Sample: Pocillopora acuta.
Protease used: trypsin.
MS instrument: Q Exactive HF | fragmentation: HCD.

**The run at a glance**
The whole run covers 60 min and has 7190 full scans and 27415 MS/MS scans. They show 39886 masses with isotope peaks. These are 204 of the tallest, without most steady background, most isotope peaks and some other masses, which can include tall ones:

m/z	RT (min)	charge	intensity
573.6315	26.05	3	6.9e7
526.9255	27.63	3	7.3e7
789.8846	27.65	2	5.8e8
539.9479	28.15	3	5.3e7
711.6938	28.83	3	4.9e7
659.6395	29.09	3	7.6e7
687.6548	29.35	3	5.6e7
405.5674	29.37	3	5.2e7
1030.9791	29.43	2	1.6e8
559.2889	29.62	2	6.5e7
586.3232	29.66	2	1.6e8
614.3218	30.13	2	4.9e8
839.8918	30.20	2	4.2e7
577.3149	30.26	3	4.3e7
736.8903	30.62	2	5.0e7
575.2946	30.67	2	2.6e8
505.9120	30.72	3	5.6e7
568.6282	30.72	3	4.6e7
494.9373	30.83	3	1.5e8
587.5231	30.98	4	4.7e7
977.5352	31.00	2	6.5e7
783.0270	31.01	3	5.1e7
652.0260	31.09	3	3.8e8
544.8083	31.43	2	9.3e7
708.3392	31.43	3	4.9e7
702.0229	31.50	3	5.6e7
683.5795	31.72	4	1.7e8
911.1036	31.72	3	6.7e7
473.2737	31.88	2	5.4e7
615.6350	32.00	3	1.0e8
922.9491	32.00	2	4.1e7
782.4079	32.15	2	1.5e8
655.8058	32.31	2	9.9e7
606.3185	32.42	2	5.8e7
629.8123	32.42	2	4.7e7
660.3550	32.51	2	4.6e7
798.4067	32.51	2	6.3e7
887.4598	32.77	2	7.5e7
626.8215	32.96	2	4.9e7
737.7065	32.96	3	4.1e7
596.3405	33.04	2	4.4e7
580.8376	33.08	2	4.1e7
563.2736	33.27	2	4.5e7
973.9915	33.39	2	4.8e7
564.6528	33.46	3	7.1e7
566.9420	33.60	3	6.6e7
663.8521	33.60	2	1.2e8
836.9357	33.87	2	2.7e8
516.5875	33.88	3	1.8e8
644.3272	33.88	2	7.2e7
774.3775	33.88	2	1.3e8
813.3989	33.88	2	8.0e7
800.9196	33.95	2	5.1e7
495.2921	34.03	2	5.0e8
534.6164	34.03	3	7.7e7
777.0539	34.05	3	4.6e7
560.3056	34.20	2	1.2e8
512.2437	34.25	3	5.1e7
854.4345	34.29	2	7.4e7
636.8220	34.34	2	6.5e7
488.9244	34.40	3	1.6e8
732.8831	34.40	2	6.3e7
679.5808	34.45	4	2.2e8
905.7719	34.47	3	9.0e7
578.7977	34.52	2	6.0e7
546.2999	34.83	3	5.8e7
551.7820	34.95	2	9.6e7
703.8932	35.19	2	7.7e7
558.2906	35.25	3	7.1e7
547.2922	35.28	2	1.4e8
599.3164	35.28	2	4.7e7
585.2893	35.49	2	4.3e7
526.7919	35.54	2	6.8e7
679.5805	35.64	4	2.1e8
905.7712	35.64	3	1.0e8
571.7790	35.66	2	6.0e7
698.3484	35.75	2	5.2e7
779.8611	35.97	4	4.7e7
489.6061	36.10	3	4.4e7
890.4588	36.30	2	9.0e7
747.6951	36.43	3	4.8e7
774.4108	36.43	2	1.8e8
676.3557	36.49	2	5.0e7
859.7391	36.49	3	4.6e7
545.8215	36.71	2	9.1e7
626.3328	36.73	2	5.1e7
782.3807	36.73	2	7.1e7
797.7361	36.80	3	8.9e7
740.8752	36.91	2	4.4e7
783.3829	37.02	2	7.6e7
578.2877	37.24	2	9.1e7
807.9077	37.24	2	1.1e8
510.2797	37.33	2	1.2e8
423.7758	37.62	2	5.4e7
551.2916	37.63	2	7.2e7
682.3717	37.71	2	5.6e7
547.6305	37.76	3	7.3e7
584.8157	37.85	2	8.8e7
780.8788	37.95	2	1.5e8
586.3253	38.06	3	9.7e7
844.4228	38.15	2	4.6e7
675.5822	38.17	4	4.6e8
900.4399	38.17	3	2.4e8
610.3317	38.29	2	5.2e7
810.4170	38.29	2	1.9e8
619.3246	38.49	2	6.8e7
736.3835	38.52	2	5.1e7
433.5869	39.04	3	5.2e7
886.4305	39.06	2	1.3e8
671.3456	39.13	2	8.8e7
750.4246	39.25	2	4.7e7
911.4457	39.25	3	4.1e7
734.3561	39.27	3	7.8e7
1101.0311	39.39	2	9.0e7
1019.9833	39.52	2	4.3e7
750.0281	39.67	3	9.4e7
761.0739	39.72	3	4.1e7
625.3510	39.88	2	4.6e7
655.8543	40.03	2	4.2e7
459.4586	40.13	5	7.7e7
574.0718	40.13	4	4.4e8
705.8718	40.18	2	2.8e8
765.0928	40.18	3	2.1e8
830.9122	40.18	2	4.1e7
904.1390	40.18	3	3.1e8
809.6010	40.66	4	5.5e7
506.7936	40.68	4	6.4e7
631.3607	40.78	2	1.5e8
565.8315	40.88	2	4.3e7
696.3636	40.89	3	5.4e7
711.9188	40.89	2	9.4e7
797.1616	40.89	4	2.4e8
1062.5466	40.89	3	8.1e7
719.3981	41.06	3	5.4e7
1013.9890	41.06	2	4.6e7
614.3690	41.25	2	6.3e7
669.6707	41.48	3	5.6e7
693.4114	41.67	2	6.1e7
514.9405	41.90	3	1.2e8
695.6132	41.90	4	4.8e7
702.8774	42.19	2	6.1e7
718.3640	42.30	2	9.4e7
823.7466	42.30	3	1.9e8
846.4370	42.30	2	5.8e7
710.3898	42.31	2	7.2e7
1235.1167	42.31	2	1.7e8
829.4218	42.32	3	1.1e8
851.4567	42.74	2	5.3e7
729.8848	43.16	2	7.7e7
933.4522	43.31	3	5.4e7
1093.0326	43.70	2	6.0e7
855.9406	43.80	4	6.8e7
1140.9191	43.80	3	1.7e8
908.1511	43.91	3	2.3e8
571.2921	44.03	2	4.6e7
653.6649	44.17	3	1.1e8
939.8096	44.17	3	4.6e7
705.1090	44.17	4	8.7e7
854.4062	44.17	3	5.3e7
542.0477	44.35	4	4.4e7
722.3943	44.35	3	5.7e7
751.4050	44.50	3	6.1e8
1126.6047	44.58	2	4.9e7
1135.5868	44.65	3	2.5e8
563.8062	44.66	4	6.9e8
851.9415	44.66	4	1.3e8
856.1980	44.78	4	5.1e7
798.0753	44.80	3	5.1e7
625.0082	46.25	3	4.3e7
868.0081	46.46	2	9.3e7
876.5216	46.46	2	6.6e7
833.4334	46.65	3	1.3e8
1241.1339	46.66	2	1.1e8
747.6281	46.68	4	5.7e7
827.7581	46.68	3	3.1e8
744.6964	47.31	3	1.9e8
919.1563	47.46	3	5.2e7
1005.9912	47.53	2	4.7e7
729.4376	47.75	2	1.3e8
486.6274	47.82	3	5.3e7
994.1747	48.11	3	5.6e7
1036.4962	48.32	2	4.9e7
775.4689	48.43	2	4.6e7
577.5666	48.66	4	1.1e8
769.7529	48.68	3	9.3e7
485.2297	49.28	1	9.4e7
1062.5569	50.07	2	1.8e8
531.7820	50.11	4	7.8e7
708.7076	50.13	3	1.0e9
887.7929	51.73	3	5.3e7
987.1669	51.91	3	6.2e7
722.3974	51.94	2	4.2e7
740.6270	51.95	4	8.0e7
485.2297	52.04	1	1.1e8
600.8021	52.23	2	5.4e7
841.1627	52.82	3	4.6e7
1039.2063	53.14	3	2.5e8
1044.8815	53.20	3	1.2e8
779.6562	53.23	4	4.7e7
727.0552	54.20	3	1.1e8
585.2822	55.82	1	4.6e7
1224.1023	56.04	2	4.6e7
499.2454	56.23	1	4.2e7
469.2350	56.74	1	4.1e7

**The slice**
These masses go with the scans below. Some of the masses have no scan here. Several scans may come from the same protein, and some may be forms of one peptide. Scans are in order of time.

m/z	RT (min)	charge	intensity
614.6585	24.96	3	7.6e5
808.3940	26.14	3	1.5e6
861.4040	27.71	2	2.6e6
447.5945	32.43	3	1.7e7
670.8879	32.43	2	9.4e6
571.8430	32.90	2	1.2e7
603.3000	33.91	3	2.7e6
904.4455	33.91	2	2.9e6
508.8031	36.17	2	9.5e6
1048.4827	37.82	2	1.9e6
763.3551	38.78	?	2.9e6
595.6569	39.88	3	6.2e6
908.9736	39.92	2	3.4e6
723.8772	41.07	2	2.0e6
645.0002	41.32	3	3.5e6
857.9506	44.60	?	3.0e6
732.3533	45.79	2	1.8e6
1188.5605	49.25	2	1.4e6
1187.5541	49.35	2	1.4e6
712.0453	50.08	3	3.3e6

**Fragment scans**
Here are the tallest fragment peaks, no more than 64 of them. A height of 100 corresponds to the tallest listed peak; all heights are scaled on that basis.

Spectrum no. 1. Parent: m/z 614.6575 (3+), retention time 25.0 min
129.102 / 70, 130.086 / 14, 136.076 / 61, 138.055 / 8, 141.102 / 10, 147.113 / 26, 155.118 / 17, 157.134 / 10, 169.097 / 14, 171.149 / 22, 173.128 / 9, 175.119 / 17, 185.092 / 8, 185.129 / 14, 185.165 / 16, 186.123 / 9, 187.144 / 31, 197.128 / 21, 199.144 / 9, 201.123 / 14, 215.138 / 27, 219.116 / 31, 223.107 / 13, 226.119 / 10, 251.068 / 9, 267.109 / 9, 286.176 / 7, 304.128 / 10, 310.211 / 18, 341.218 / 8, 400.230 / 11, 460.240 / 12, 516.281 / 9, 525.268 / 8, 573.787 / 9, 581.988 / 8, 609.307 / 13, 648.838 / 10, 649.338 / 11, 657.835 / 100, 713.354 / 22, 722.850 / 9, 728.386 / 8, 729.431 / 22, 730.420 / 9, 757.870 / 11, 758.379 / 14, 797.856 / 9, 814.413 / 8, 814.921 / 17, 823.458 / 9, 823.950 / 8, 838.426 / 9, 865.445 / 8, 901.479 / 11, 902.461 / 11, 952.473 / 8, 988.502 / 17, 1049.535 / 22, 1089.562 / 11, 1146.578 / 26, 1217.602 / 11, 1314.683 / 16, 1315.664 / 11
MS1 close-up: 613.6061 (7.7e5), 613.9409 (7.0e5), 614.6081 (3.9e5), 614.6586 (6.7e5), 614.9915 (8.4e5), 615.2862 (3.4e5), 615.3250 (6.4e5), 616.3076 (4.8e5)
Candidates:
- LTLAEPAGTSGDLRPSEK | 99%
Protein: Anamorsin homolog (pdam_00016714, A0A3M6TM94, Pocillopora damicornis)
Labelled peaks: y13 2+ (657.835); y1-H2O (129.102); a2 (187.144); b2 (215.138); y11 (1146.578); y1 (147.113); y6 (729.431); y14-H2O 2+ (713.354); b2-H2O (197.128); b3-H2O (310.211); y9 (988.502); y13 (1314.683); int. PA (169.097); int. LA (185.129); y1-NH3 (130.086); y12 2+ (609.307); y4 (460.240); y8 (901.479); y15 2+ (757.870); y12 (1217.602); y13-H2O 2+ isotope (649.338); y10 (1089.562); int. PAG (226.119); int. PA-CO (141.102); y13-H2O 2+ (648.838); int. LA-CO (157.134); y11 2+ (573.787); y16 2+ (814.413); int. PS (185.092); int. TLA (286.176)

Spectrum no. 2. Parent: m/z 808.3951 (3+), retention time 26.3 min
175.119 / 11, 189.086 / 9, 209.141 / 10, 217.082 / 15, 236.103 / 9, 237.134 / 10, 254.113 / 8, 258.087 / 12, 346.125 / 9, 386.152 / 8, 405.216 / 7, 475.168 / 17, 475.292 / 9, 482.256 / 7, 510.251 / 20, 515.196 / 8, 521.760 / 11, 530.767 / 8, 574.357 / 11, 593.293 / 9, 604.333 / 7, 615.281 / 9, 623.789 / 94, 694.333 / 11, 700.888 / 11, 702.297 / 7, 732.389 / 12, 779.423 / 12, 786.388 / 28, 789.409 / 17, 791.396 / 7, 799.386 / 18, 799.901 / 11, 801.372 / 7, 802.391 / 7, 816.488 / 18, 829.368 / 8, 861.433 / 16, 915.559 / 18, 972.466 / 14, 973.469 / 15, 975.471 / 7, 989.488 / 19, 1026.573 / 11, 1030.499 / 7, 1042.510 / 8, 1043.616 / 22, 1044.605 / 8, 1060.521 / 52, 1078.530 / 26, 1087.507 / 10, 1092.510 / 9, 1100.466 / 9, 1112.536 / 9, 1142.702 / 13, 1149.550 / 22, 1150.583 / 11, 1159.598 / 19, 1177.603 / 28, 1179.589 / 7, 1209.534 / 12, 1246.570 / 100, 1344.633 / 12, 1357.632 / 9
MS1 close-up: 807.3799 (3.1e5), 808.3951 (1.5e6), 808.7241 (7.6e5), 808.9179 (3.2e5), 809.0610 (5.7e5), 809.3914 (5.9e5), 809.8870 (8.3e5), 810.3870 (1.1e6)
Candidates:
- IC(cam)VHPSIPSSVPC(cam)QEQETQVK | 90%
Protein: SUEL-type lectin domain-containing protein (PMEA_00021200, A0AAU9XE01, Pocillopora meandrina)
Labelled peaks: y10 (1246.570); y10 2+ (623.789); b10-H2O (1060.521); b11 (1177.603); b10 (1078.530); b4 (510.251); y8 (989.488); b11-H2O (1159.598); b7-H2O (789.409); y7 (861.433); y8-NH3 isotope (973.469); y8-NH3 (972.466); y6 (732.389); b6 (694.333); int. VH (237.134); int. VH-CO (209.141); y4 (475.292); y10-NH3 2+ (615.281); b10-H2O 2+ (530.767); int. PC(cam)Q (386.152); y5 (604.333); a4 (482.256); p-H2O 3+ (802.391)

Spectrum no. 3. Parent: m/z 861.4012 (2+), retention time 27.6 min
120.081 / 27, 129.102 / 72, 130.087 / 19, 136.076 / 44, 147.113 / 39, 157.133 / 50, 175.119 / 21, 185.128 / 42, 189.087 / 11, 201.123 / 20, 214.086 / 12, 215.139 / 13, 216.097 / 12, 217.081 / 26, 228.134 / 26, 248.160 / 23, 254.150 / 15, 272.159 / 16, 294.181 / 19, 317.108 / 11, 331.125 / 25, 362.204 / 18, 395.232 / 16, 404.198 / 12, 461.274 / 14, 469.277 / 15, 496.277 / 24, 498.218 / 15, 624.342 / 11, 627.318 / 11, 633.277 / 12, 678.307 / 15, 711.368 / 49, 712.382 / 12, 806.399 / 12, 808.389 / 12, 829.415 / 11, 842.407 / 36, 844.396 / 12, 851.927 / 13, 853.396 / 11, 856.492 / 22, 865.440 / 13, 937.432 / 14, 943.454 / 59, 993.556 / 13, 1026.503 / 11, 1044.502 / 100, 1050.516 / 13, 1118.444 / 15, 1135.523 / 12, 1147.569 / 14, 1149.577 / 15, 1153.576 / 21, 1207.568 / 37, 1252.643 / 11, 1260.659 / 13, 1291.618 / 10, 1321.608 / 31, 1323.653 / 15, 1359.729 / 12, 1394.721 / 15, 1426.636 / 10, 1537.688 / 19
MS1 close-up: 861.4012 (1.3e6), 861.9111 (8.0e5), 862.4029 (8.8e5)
Candidates:
- ALSENYTTMSQTTFK | 90%
Protein: F-actin-capping protein subunit alpha (PMEA_00024166, A0AAU9XIQ7, Pocillopora meandrina)
Labelled peaks: y9 (1044.502); y1-H2O (129.102); y8 (943.454); a2 (157.133); y6 (711.368); immonium Y (136.076); b2 (185.128); y1 (147.113); y10 (1207.568); y7 (842.407); y11 (1321.608); immonium F (120.081); int. SE (217.081); int. SEN (331.125); y4 (496.277); int. LS (201.123); y13 (1537.688); y2 (294.181); y1-NH3 (130.087); b3 (272.159); y3 (395.232); b3-H2O (254.150); b5-NH3 (498.218); b6 (678.307); int. SQ (216.097); int. SE-CO (189.087); y5 (624.342)

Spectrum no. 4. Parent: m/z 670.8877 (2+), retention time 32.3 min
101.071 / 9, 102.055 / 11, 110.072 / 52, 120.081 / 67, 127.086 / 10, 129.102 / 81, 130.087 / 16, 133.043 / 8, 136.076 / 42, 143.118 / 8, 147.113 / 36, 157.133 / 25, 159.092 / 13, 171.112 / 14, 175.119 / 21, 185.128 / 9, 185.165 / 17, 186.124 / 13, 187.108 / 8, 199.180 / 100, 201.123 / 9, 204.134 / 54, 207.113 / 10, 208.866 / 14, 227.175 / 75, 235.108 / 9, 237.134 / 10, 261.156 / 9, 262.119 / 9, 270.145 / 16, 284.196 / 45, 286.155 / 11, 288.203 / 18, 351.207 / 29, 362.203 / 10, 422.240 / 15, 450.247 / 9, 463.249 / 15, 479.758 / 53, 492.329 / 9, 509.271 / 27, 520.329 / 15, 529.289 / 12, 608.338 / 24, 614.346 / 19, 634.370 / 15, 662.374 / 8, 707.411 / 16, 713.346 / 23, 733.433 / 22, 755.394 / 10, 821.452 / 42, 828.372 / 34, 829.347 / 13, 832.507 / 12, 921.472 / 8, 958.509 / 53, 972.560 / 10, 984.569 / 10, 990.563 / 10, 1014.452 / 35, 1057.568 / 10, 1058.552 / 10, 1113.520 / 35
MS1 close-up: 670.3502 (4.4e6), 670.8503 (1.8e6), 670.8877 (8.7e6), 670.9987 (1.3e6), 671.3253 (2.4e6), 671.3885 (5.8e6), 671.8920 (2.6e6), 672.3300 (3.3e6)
Candidates:
- LGLVHNVVSAFGK | 99%
Protein: ATP synthase peripheral stalk subunit OSCP, mitochondrial (pdam_00007321, A0A3M6V1H2, Pocillopora damicornis)
Labelled peaks: y1-H2O (129.102); immonium F (120.081); y2 (204.134); y9 2+ (479.758); y9 (958.509); immonium H (110.072); b3 (284.196); y8 (821.452); y1 (147.113); y3 (351.207); y5 (509.271); y6 (608.338); b7 (733.433); y12 2+ (614.346); y7 (707.411); y1-NH3 (130.087); b6 (634.370); y4 (422.240); b5 (520.329); b2 (171.112); y2-H2O (186.124); b8 (832.507); y10 2+ (529.289); b10-H2O (972.560); b10 (990.563); y10 (1057.568); int. VH (237.134); a5 (492.329); int. VHNV (450.247); y2-NH3 (187.108); a2 (143.118); p-NH3 2+ (662.374)

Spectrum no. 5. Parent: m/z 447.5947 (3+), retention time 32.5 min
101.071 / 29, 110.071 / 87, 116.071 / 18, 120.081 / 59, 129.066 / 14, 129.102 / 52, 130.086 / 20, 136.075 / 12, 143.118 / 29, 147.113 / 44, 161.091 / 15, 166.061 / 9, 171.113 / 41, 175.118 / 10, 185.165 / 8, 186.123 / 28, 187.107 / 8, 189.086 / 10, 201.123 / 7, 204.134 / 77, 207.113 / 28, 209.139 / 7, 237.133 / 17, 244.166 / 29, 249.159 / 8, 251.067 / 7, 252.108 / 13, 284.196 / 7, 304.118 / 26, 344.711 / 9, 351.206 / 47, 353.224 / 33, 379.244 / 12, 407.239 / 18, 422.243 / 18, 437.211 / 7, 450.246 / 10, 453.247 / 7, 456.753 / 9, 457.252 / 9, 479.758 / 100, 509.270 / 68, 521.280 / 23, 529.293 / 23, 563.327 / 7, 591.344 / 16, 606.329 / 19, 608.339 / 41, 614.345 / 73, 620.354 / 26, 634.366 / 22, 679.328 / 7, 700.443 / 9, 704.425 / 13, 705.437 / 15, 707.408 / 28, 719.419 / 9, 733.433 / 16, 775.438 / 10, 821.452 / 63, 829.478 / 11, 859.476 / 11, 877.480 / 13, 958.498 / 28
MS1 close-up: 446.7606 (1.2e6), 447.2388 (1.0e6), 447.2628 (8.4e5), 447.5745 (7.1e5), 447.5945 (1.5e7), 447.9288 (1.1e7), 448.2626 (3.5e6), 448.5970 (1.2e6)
Same neutral mass as scan 4, at another charge and at about the same time. Shared peaks include scan 4's y4, y5, y6, y7, y8, y9 2+, y10 2+ and y12 2+.
Candidates:
- LGLVHNVVSAFGK | 99%
Protein: ATP synthase peripheral stalk subunit OSCP, mitochondrial (pdam_00007321, A0A3M6V1H2, Pocillopora damicornis)
Labelled peaks: y9 2+ (479.758); immonium H (110.071); y2 (204.134); y12 2+ (614.345); y5 (509.270); y8 (821.452); immonium F (120.081); y1-H2O (129.102); y3 (351.206); y1 (147.113); y6 (608.339); b2 (171.113); a2 (143.118); y2-H2O (186.123); y7 (707.408); y10 2+ (529.293); b6 (634.366); y1-NH3 (130.086); y4 (422.243); int. GLVH (407.239); int. VH (237.133); b7 (733.433); a7 (705.437); int. HN (252.108); int. VHNV (450.246); y2-NH3 (187.107); b3 (284.196); int. VH-CO (209.139)

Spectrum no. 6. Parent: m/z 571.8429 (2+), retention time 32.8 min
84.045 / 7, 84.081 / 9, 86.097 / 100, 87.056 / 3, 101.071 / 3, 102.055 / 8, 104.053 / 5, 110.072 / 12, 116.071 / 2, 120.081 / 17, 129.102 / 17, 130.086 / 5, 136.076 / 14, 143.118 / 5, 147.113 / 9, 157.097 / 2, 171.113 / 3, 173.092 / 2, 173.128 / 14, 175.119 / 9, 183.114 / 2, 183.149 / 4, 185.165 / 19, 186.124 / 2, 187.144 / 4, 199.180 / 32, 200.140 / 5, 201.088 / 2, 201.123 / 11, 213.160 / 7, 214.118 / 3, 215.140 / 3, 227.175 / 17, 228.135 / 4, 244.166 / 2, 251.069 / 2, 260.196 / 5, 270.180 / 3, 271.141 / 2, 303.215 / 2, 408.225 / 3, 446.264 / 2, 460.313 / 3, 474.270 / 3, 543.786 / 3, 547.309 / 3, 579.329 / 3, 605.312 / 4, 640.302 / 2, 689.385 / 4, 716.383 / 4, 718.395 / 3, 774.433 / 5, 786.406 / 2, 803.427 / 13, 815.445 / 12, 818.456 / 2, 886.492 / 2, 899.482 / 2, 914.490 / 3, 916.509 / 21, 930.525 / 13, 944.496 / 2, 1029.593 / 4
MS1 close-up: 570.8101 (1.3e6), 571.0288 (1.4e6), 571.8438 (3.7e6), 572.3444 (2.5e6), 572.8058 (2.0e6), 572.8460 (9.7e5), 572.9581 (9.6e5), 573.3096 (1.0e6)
Candidates:
- ILLNNDSLLK | 99%
Protein: F-actin-capping protein subunit alpha (PMEA_00024166, A0AAU9XIQ7, Pocillopora meandrina)
Labelled peaks: immonium L/I (86.097); a2 (199.180); y8 (916.509); b2 (227.175); y1-H2O (129.102); int. SL-CO (173.128); y7 (803.427); int. SL (201.123); immonium K-NH3 (84.081); y1 (147.113); y2 (260.196); int. LN-CO (200.140); y1-NH3 (130.086); y9 (1029.593); y6 (689.385); int. LN (228.135); immonium N (87.056); y4 (460.313); int. SL-H2O (183.114); y7-NH3 (786.406); y8-NH3 (899.482)

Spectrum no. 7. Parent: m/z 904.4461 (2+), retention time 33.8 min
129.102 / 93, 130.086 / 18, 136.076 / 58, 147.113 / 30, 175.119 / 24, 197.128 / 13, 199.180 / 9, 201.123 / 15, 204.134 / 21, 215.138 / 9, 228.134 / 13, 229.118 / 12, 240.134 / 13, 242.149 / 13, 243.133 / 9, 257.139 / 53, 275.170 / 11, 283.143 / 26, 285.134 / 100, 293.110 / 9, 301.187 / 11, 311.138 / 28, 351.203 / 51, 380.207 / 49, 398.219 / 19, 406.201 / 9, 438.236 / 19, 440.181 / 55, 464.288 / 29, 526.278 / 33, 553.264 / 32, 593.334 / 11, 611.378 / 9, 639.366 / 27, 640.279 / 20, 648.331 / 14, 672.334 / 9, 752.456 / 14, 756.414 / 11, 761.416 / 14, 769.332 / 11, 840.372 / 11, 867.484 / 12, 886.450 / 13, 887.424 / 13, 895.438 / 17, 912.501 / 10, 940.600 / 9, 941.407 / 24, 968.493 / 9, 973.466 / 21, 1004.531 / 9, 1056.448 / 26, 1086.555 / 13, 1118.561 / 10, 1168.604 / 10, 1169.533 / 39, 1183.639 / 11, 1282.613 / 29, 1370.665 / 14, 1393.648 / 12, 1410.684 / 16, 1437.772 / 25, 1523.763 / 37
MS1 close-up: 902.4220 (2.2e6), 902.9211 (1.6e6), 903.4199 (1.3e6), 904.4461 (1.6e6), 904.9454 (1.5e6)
Candidates:
- HFLQIIDTAESDYQK | 99%
Protein: F-actin-capping protein subunit alpha (PMEA_00024166, A0AAU9XIQ7, Pocillopora meandrina)
Labelled peaks: b2 (285.134); y1-H2O (129.102); immonium Y (136.076); a2 (257.139); b3-H2O (380.207); y10 (1169.533); y13 (1523.763); b4 (526.278); y4 (553.264); y1 (147.113); y11 (1282.613); b5 (639.366); y9 (1056.448); y8 (941.407); b3 (398.219); y3 (438.236); y1-NH3 (130.086); p-H2O 2+ (895.438); y12 (1410.684); int. ID-CO (201.123); b6 (752.456); b12 (1370.665); int. LQ (242.149); b7 (867.484); y12-NH3 (1393.648); int. ID (229.118); y7 (840.372); y2 (275.170); y6 (769.332); b10 (1168.604)

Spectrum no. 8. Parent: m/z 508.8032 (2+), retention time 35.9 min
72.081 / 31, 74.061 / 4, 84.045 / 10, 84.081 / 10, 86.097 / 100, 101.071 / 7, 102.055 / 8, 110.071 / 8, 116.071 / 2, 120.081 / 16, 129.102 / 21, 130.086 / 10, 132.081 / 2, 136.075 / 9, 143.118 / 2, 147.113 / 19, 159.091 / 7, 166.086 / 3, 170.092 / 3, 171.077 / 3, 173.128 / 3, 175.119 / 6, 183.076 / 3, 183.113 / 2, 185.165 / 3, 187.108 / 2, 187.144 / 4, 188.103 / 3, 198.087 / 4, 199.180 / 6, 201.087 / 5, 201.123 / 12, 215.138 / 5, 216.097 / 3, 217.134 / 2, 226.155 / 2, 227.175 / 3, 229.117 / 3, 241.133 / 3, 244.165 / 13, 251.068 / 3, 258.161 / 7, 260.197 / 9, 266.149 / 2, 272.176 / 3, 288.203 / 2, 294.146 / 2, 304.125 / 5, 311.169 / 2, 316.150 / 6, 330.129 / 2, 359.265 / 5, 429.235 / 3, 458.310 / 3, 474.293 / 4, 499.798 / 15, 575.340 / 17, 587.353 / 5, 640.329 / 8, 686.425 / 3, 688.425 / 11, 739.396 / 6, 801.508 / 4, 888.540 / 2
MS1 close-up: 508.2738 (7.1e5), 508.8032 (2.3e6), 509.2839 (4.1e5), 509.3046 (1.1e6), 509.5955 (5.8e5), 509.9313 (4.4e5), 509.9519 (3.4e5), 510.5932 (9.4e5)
Candidates:
- QSLLTDVLK | 99%
Protein: ATP synthase peripheral stalk subunit OSCP, mitochondrial (pdam_00007321, A0A3M6V1H2, Pocillopora damicornis)
Labelled peaks: immonium L/I (86.097); immonium V (72.081); y1-H2O (129.102); y1 (147.113); y5 (575.340); p-H2O 2+ (499.798); int. SL (201.123); y6 (688.425); immonium K-NH3 (84.081); y1-NH3 (130.086); immonium Q-NH3 (84.045); y2 (260.197); b6-H2O (640.329); a1 (101.071); b7-H2O (739.396); int. LL-CO (199.180); int. TDV (316.150); int. LT (215.138); y3 (359.265); y7 (801.508); y4 (474.293); b2-H2O (198.087); immonium T (74.061); int. LT-CO (187.144); int. SL-CO (173.128); int. LTDV (429.235); b2 (216.097); int. LL (227.175); a2 (188.103); b3-H2O (311.169); y8 (888.540); int. SL-H2O (183.113)

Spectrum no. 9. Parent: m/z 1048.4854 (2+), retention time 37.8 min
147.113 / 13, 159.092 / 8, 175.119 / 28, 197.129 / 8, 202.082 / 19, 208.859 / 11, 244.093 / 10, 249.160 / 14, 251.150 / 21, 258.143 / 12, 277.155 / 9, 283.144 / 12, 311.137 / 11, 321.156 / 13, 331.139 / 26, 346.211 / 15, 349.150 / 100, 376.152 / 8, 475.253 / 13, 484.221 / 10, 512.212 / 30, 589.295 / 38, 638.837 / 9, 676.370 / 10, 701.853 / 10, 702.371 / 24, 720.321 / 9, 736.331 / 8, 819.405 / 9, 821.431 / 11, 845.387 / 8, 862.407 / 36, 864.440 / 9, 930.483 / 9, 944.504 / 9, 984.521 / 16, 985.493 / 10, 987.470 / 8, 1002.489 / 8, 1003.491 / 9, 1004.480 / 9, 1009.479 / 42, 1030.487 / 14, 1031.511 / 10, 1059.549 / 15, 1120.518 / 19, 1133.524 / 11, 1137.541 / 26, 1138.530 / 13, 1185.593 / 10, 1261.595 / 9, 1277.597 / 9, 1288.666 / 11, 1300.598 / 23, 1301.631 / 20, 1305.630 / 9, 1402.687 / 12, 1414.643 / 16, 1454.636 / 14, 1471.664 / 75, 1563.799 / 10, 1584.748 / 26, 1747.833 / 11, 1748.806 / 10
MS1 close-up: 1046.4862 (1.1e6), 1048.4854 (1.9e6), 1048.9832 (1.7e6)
Candidates:
- NSFYIGNYQFC(cam)INEAQK | 99%
Protein: Coatomer subunit epsilon (pdam_00007552, A0A3M6V574, Pocillopora damicornis)
Labelled peaks: b3 (349.150); y12 (1471.664); y8 (1009.479); y5 (589.295); y7 (862.407); b4 (512.212); b3-H2O (331.139); y13 (1584.748); y9 (1137.541); y6 (702.371); y10 (1300.598); b2 (202.082); y9-NH3 (1120.518); y11 (1414.643); y3 (346.211); y12-NH3 (1454.636); int. YI-CO (249.160); a3 (321.156); y4 (475.253); y1 (147.113); int. FY-CO (283.144); y2-NH3 (258.143); int. FY (311.137); int. NE (244.093); a4 (484.221); int. YI (277.155); y7-NH3 (845.387); y12 2+ (736.331)

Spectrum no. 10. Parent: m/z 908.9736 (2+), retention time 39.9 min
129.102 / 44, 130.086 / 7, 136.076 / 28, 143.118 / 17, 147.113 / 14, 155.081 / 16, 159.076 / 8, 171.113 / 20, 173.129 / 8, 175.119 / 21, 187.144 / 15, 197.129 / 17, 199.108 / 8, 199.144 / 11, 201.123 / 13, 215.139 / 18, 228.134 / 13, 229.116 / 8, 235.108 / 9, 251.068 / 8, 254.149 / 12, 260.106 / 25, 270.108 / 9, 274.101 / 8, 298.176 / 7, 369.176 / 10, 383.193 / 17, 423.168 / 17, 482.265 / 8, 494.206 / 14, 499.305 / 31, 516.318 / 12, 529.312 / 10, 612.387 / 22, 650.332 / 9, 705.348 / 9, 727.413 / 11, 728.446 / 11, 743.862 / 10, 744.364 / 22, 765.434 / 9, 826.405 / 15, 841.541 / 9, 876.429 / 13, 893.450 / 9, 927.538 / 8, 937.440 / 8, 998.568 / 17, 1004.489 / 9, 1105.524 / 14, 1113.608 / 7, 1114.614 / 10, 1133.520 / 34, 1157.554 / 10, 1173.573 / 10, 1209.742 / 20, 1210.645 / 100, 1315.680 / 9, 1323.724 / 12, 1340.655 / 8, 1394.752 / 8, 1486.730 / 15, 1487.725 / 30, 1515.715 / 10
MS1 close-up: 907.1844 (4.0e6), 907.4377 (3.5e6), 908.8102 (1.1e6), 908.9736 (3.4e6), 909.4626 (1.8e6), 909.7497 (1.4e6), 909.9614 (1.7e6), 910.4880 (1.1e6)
Candidates:
- MQYALPDGSILEVGPAR | 90%
Protein: Alpha-centractin (PMEA_00009760, A0AAU9WQK0, Pocillopora meandrina)
Labelled peaks: y12 (1210.645); y5 (499.305); immonium Y (136.076); b2 (260.106); y1 (175.119); b3 (423.168); y10 (998.568); int. LPDG (383.193); b4 (494.206); int. VGP (254.149); y13 (1323.724); y11 isotope (1114.614); int. PDG (270.108); y5-NH3 (482.265); y14 (1394.752); y11 (1113.608)

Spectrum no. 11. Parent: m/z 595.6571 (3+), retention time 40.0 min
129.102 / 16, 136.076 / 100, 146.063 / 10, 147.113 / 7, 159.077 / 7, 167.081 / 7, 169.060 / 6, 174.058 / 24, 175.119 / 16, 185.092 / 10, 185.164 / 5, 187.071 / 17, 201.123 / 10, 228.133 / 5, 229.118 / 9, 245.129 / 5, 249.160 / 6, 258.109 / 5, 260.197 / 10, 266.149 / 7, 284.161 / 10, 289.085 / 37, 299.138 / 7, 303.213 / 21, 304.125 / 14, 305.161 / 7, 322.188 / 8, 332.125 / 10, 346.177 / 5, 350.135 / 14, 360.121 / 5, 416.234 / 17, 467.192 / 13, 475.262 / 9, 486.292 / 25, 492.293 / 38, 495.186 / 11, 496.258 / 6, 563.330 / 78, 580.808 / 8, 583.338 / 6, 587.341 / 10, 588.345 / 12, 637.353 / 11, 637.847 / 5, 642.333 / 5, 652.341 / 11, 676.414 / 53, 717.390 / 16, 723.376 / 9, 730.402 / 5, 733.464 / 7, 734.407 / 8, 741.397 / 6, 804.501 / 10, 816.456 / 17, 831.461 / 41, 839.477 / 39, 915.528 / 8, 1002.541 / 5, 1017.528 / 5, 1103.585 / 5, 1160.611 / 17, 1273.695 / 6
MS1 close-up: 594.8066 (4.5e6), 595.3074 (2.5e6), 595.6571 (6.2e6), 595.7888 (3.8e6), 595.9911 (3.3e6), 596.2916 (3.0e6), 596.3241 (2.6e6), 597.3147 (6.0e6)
Candidates:
- IDPSVIGGMVVEIGDKR | 99%
Protein: ATP synthase peripheral stalk subunit OSCP, mitochondrial (pdam_00007321, A0A3M6V1H2, Pocillopora damicornis)
Labelled peaks: y2 (303.213); y11 (1160.611); y7 (816.456); y1 (175.119); y6 (717.390); y5 (588.345); y12 2+ (637.353); a2 (201.123); y4 (475.262); b2 (229.118); y8 (915.528); y11 2+ (580.808); y12 (1273.695); y14 2+ (730.402); y10 (1103.585)
Looks chimeric with: EGYYLAGIFR (2+), giving b2 (187.071); y2 (322.188); b3 (350.135); y4 (492.293); y5 (563.330); y6 (676.414); y7 (839.477); y8 (1002.541)

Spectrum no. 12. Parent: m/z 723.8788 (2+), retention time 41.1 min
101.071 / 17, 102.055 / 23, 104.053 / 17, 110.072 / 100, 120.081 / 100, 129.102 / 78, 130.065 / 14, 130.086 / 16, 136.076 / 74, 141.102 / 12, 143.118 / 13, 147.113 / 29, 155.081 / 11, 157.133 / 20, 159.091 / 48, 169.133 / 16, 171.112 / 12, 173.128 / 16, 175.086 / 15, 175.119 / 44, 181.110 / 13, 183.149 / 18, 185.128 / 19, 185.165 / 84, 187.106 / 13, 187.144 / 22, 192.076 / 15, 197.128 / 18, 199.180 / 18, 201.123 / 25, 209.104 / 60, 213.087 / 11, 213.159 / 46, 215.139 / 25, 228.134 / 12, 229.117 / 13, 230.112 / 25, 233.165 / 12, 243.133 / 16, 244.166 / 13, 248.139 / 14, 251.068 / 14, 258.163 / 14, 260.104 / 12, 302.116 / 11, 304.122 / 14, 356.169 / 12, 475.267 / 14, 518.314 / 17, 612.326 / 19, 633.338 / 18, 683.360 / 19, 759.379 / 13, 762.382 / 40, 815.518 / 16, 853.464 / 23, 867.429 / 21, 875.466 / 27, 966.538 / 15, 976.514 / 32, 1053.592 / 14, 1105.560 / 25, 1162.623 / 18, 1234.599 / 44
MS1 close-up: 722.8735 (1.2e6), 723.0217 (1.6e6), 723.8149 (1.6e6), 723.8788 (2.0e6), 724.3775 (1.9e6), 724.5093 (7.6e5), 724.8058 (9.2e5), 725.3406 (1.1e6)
Candidates:
- VIEETIEDMLVR | 99%
Protein: Biogenesis of lysosome-related organelles complex 1 subunit 4 (pdam_00021751, A0A3M6U0S1, Pocillopora damicornis)
Labelled peaks: a2 (185.165); b2 (213.159); y10 (1234.599); y1 (175.119); y6 (762.382); y8 (976.514); y7 (875.466); y9 (1105.560); immonium E (102.055); y5 (633.338); immonium M (104.053); y4 (518.314)

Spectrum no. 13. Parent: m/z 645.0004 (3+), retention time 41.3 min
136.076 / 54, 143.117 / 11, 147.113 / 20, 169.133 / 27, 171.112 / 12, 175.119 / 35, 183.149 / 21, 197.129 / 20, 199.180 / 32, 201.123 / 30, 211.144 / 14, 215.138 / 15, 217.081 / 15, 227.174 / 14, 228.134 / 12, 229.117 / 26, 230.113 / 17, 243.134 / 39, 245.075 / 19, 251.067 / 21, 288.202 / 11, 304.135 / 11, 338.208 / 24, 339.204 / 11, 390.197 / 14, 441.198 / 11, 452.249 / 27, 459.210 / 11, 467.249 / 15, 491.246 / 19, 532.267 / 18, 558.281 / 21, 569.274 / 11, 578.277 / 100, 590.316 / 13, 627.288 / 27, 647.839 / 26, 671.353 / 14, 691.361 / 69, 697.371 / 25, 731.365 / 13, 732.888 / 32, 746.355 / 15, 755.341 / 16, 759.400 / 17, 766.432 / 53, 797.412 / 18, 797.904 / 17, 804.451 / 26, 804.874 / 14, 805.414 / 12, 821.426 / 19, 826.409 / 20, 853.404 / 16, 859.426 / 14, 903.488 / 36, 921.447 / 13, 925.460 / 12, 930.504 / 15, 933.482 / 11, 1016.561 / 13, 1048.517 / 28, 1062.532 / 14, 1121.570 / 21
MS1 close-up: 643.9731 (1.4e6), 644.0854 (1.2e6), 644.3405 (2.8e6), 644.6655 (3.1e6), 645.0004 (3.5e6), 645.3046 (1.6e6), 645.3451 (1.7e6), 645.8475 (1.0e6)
Candidates:
- VESELLNVDELISTNEK selected as M+1 | 98%
Protein: ATP synthase peripheral stalk subunit OSCP, mitochondrial (pdam_00007321, A0A3M6V1H2, Pocillopora damicornis)
Labelled peaks: y5 (578.277); y6 (691.361); a2 (201.123); y9 (1048.517); b2 (229.117); y7 (804.451); b5 (558.281); y1 (147.113); y4 (491.246); y8 2+ (467.249); y3 (390.197); b6 (671.353); y8 (933.482); int. ESEL (459.210)

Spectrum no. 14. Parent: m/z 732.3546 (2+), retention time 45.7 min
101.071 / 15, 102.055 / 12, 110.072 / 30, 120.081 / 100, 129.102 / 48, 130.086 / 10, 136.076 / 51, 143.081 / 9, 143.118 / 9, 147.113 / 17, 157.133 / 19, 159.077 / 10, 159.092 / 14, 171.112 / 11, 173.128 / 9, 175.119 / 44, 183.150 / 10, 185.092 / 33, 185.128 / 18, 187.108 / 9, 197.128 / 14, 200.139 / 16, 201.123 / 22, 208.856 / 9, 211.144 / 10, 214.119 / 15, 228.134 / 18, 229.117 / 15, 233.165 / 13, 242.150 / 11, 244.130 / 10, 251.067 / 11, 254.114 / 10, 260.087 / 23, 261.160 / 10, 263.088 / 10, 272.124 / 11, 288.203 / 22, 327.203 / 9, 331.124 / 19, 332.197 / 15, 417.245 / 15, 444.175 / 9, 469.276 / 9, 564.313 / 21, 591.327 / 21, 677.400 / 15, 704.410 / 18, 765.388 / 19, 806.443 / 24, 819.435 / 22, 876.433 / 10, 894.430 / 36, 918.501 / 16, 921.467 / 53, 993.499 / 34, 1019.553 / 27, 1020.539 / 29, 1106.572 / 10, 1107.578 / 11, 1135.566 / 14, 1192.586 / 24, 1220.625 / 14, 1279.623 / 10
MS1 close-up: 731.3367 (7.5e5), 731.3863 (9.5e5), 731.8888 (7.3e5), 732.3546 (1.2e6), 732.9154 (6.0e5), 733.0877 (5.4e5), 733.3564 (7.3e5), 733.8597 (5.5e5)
Candidates:
- (ac)-AASGDVDELFEIR | 99%
Protein: Coatomer subunit epsilon (pdam_00007552, A0A3M6V574, Pocillopora damicornis)
Labelled peaks: immonium F (120.081); y7 (921.467); y1 (175.119); b2 (185.092); y8 (1020.539); y6 (806.443); y10 (1192.586); int. SGD (260.087); y2 (288.203); y4 (564.313); int. ASGD (331.124); y3 (417.245); y5 (677.400); y9 (1135.566); immonium E (102.055); b3 (272.124); y11 (1279.623); a3 (244.130); b3-H2O (254.114); b5 (444.175)

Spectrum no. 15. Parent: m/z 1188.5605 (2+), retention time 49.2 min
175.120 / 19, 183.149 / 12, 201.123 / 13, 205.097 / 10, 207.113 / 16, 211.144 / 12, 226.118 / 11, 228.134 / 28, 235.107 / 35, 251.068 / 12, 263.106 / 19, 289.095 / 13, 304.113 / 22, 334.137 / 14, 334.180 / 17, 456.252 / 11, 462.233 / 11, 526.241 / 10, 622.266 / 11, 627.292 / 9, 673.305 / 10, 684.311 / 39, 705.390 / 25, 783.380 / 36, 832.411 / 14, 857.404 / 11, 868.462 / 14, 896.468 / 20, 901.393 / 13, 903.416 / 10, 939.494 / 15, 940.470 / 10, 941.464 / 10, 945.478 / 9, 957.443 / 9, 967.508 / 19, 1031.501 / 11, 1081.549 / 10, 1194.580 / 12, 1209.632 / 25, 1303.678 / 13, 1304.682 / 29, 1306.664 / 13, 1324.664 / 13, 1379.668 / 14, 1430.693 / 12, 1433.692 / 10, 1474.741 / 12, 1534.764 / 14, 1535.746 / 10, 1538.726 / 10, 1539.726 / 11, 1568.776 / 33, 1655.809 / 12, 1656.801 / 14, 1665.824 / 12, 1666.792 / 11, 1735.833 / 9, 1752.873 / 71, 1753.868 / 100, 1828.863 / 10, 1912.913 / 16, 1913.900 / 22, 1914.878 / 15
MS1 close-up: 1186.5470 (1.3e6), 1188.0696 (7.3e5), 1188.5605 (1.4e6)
Candidates:
- AYVQC(cam)PSPFDELAIVGTMYGR selected as M+2 | 99%
Protein: SUEL-type lectin domain-containing protein (PMEA_00021200, A0AAU9XE01, Pocillopora meandrina)
Labelled peaks: y16 isotope (1753.868); y16 (1752.873); y6 (684.311); y7 (783.380); b2 (235.107); y14 (1568.776); y11 (1209.632); y8 (896.468); y1 (175.120); y9 (967.508); b3 (334.180); y17 (1912.913); a2 (207.113); y15 isotope (1656.801); y12-H2O (1306.664); y12 (1324.664); y15 (1655.809); b5 (622.266); b4 (462.233); b8 (903.416); y4 (526.241); y16-NH3 (1735.833); y5 (627.292)

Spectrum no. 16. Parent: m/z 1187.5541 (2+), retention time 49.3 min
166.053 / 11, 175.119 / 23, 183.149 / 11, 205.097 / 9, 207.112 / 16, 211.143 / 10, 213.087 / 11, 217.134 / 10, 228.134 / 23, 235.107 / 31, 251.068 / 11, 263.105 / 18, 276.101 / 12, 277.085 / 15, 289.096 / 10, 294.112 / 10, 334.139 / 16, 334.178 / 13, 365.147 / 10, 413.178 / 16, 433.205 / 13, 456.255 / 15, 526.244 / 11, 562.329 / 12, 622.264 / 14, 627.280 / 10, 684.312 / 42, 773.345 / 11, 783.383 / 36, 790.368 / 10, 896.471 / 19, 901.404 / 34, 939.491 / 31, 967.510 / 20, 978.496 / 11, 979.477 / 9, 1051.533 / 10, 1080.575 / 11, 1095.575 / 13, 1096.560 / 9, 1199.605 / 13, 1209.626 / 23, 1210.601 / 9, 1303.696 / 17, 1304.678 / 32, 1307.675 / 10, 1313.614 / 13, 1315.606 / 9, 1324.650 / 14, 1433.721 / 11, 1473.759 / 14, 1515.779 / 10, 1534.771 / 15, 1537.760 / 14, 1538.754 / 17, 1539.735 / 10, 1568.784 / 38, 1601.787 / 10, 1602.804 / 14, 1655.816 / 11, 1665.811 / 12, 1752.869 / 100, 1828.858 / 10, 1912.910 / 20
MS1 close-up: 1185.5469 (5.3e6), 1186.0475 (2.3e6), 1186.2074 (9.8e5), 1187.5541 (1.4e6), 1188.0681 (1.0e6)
Candidates:
- AYVQC(cam)PSPFDELAIVGTMYGR | 90%
Protein: SUEL-type lectin domain-containing protein (PMEA_00021200, A0AAU9XE01, Pocillopora meandrina)
Labelled peaks: y16 (1752.869); y6 (684.312); y14 (1568.784); y7 (783.383); b2 (235.107); y1 (175.119); y11 (1209.626); int. VQ (228.134); y9 (967.510); y17 (1912.910); y8 (896.471); int. FD (263.105); a2 (207.112); y12 (1324.650); b5 (622.264); b3 (334.178); y15 (1655.816); y10 (1080.575); y4 (526.244); y5 (627.280); int. QC(cam) (289.096)

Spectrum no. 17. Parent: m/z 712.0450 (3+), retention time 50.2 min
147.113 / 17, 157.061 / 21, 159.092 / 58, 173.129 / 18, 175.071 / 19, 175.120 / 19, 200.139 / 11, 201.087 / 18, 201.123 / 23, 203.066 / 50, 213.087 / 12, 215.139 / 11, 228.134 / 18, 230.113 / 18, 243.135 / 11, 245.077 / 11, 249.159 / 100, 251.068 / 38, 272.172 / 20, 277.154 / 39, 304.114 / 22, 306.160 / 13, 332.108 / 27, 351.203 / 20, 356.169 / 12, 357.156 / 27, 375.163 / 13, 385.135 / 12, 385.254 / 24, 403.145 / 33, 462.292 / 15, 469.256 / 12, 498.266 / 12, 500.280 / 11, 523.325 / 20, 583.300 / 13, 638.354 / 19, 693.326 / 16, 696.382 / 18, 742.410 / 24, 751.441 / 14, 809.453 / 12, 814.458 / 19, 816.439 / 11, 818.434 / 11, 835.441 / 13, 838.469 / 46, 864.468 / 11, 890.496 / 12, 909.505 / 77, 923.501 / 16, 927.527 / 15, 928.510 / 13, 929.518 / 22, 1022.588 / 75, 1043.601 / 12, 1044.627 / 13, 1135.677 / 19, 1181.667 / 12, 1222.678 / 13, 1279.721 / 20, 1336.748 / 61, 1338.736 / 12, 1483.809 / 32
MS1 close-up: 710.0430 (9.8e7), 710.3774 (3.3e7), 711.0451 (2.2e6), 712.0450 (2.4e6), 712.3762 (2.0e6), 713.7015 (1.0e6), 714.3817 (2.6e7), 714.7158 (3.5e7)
Candidates:
- LYSTWFGGSILASLDTFKK | 99%
Protein: Alpha-centractin (PMEA_00009760, A0AAU9WQK0, Pocillopora meandrina)
Labelled peaks: a2 (249.159); y8 (909.505); y9 (1022.588); y13 (1336.748); immonium W (159.092); y7 (838.469); b2 (277.154); y14 (1483.809); int. STW-H2O (357.156); y14 2+ (742.410); int. SI (201.123); y4 (523.325); y12 (1279.721); y5 (638.354); y10 (1135.677); int. SI-CO (173.129); y1 (147.113); y6 (751.441); int. STW (375.163); y15 2+ (835.441)

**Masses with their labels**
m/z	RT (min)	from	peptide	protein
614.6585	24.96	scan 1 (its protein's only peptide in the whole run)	LTLAEPAGTSGDLRPSEK	Anamorsin homolog (A0A3M6TM94) (rests on one peptide)
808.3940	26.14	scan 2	IC(cam)VHPSIPSSVPC(cam)QEQETQVK	SUEL-type lectin domain-containing protein (A0AAU9XE01)
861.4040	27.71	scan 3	ALSENYTTMSQTTFK	F-actin-capping protein subunit alpha (A0AAU9XIQ7)
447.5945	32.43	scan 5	LGLVHNVVSAFGK	ATP synthase peripheral stalk subunit OSCP, mitochondrial (A0A3M6V1H2)
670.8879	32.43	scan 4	LGLVHNVVSAFGK	ATP synthase peripheral stalk subunit OSCP, mitochondrial (A0A3M6V1H2)
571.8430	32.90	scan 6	ILLNNDSLLK	F-actin-capping protein subunit alpha (A0AAU9XIQ7)
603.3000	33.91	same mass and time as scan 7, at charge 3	HFLQIIDTAESDYQK	F-actin-capping protein subunit alpha (A0AAU9XIQ7)
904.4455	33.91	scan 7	HFLQIIDTAESDYQK	F-actin-capping protein subunit alpha (A0AAU9XIQ7)
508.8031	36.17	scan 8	QSLLTDVLK	ATP synthase peripheral stalk subunit OSCP, mitochondrial (A0A3M6V1H2)
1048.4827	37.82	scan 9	NSFYIGNYQFC(cam)INEAQK	Coatomer subunit epsilon (A0A3M6V574)
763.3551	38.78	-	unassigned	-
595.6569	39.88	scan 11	IDPSVIGGMVVEIGDKR	ATP synthase peripheral stalk subunit OSCP, mitochondrial (A0A3M6V1H2)
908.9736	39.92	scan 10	MQYALPDGSILEVGPAR	Alpha-centractin (A0AAU9WQK0)
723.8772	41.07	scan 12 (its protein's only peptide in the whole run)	VIEETIEDMLVR	Biogenesis of lysosome-related organelles complex 1 subunit 4 (A0A3M6U0S1) (rests on one peptide)
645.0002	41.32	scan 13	VESELLNVDELISTNEK selected as M+1	ATP synthase peripheral stalk subunit OSCP, mitochondrial (A0A3M6V1H2)
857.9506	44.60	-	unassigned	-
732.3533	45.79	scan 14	(ac)-AASGDVDELFEIR	Coatomer subunit epsilon (A0A3M6V574)
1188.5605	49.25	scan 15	AYVQC(cam)PSPFDELAIVGTMYGR selected as M+2	SUEL-type lectin domain-containing protein (A0AAU9XE01)
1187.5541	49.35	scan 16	AYVQC(cam)PSPFDELAIVGTMYGR	SUEL-type lectin domain-containing protein (A0AAU9XE01)
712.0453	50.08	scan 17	LYSTWFGGSILASLDTFKK	Alpha-centractin (A0AAU9WQK0)

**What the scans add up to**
- Scans 2, 15 and 16: 2 peptides of SUEL-type lectin domain-containing protein (PMEA_00021200, A0AAU9XE01, Pocillopora meandrina). These scans cover residues 63-83 and 88-108 of its 319 residues.
- Scans 3, 6 and 7: 3 peptides of F-actin-capping protein subunit alpha (PMEA_00024166, A0AAU9XIQ7, Pocillopora meandrina). These scans cover residues 38-47 and 229-258 of its 288 residues.
- Scans 4, 5, 8, 11 and 13: 4 peptides of ATP synthase peripheral stalk subunit OSCP, mitochondrial (pdam_00007321, A0A3M6V1H2, Pocillopora damicornis). These scans cover residues 63-79, 95-103, 124-136 and 183-199 of its 219 residues.
- Scans 9 and 14: 2 peptides of Coatomer subunit epsilon (pdam_00007552, A0A3M6V574, Pocillopora damicornis). These scans cover residues 2-31 of its 299 residues.
- Scans 10 and 17: 2 peptides of Alpha-centractin (PMEA_00009760, A0AAU9WQK0, Pocillopora meandrina). These scans cover residues 239-255 and 337-355 of its 376 residues.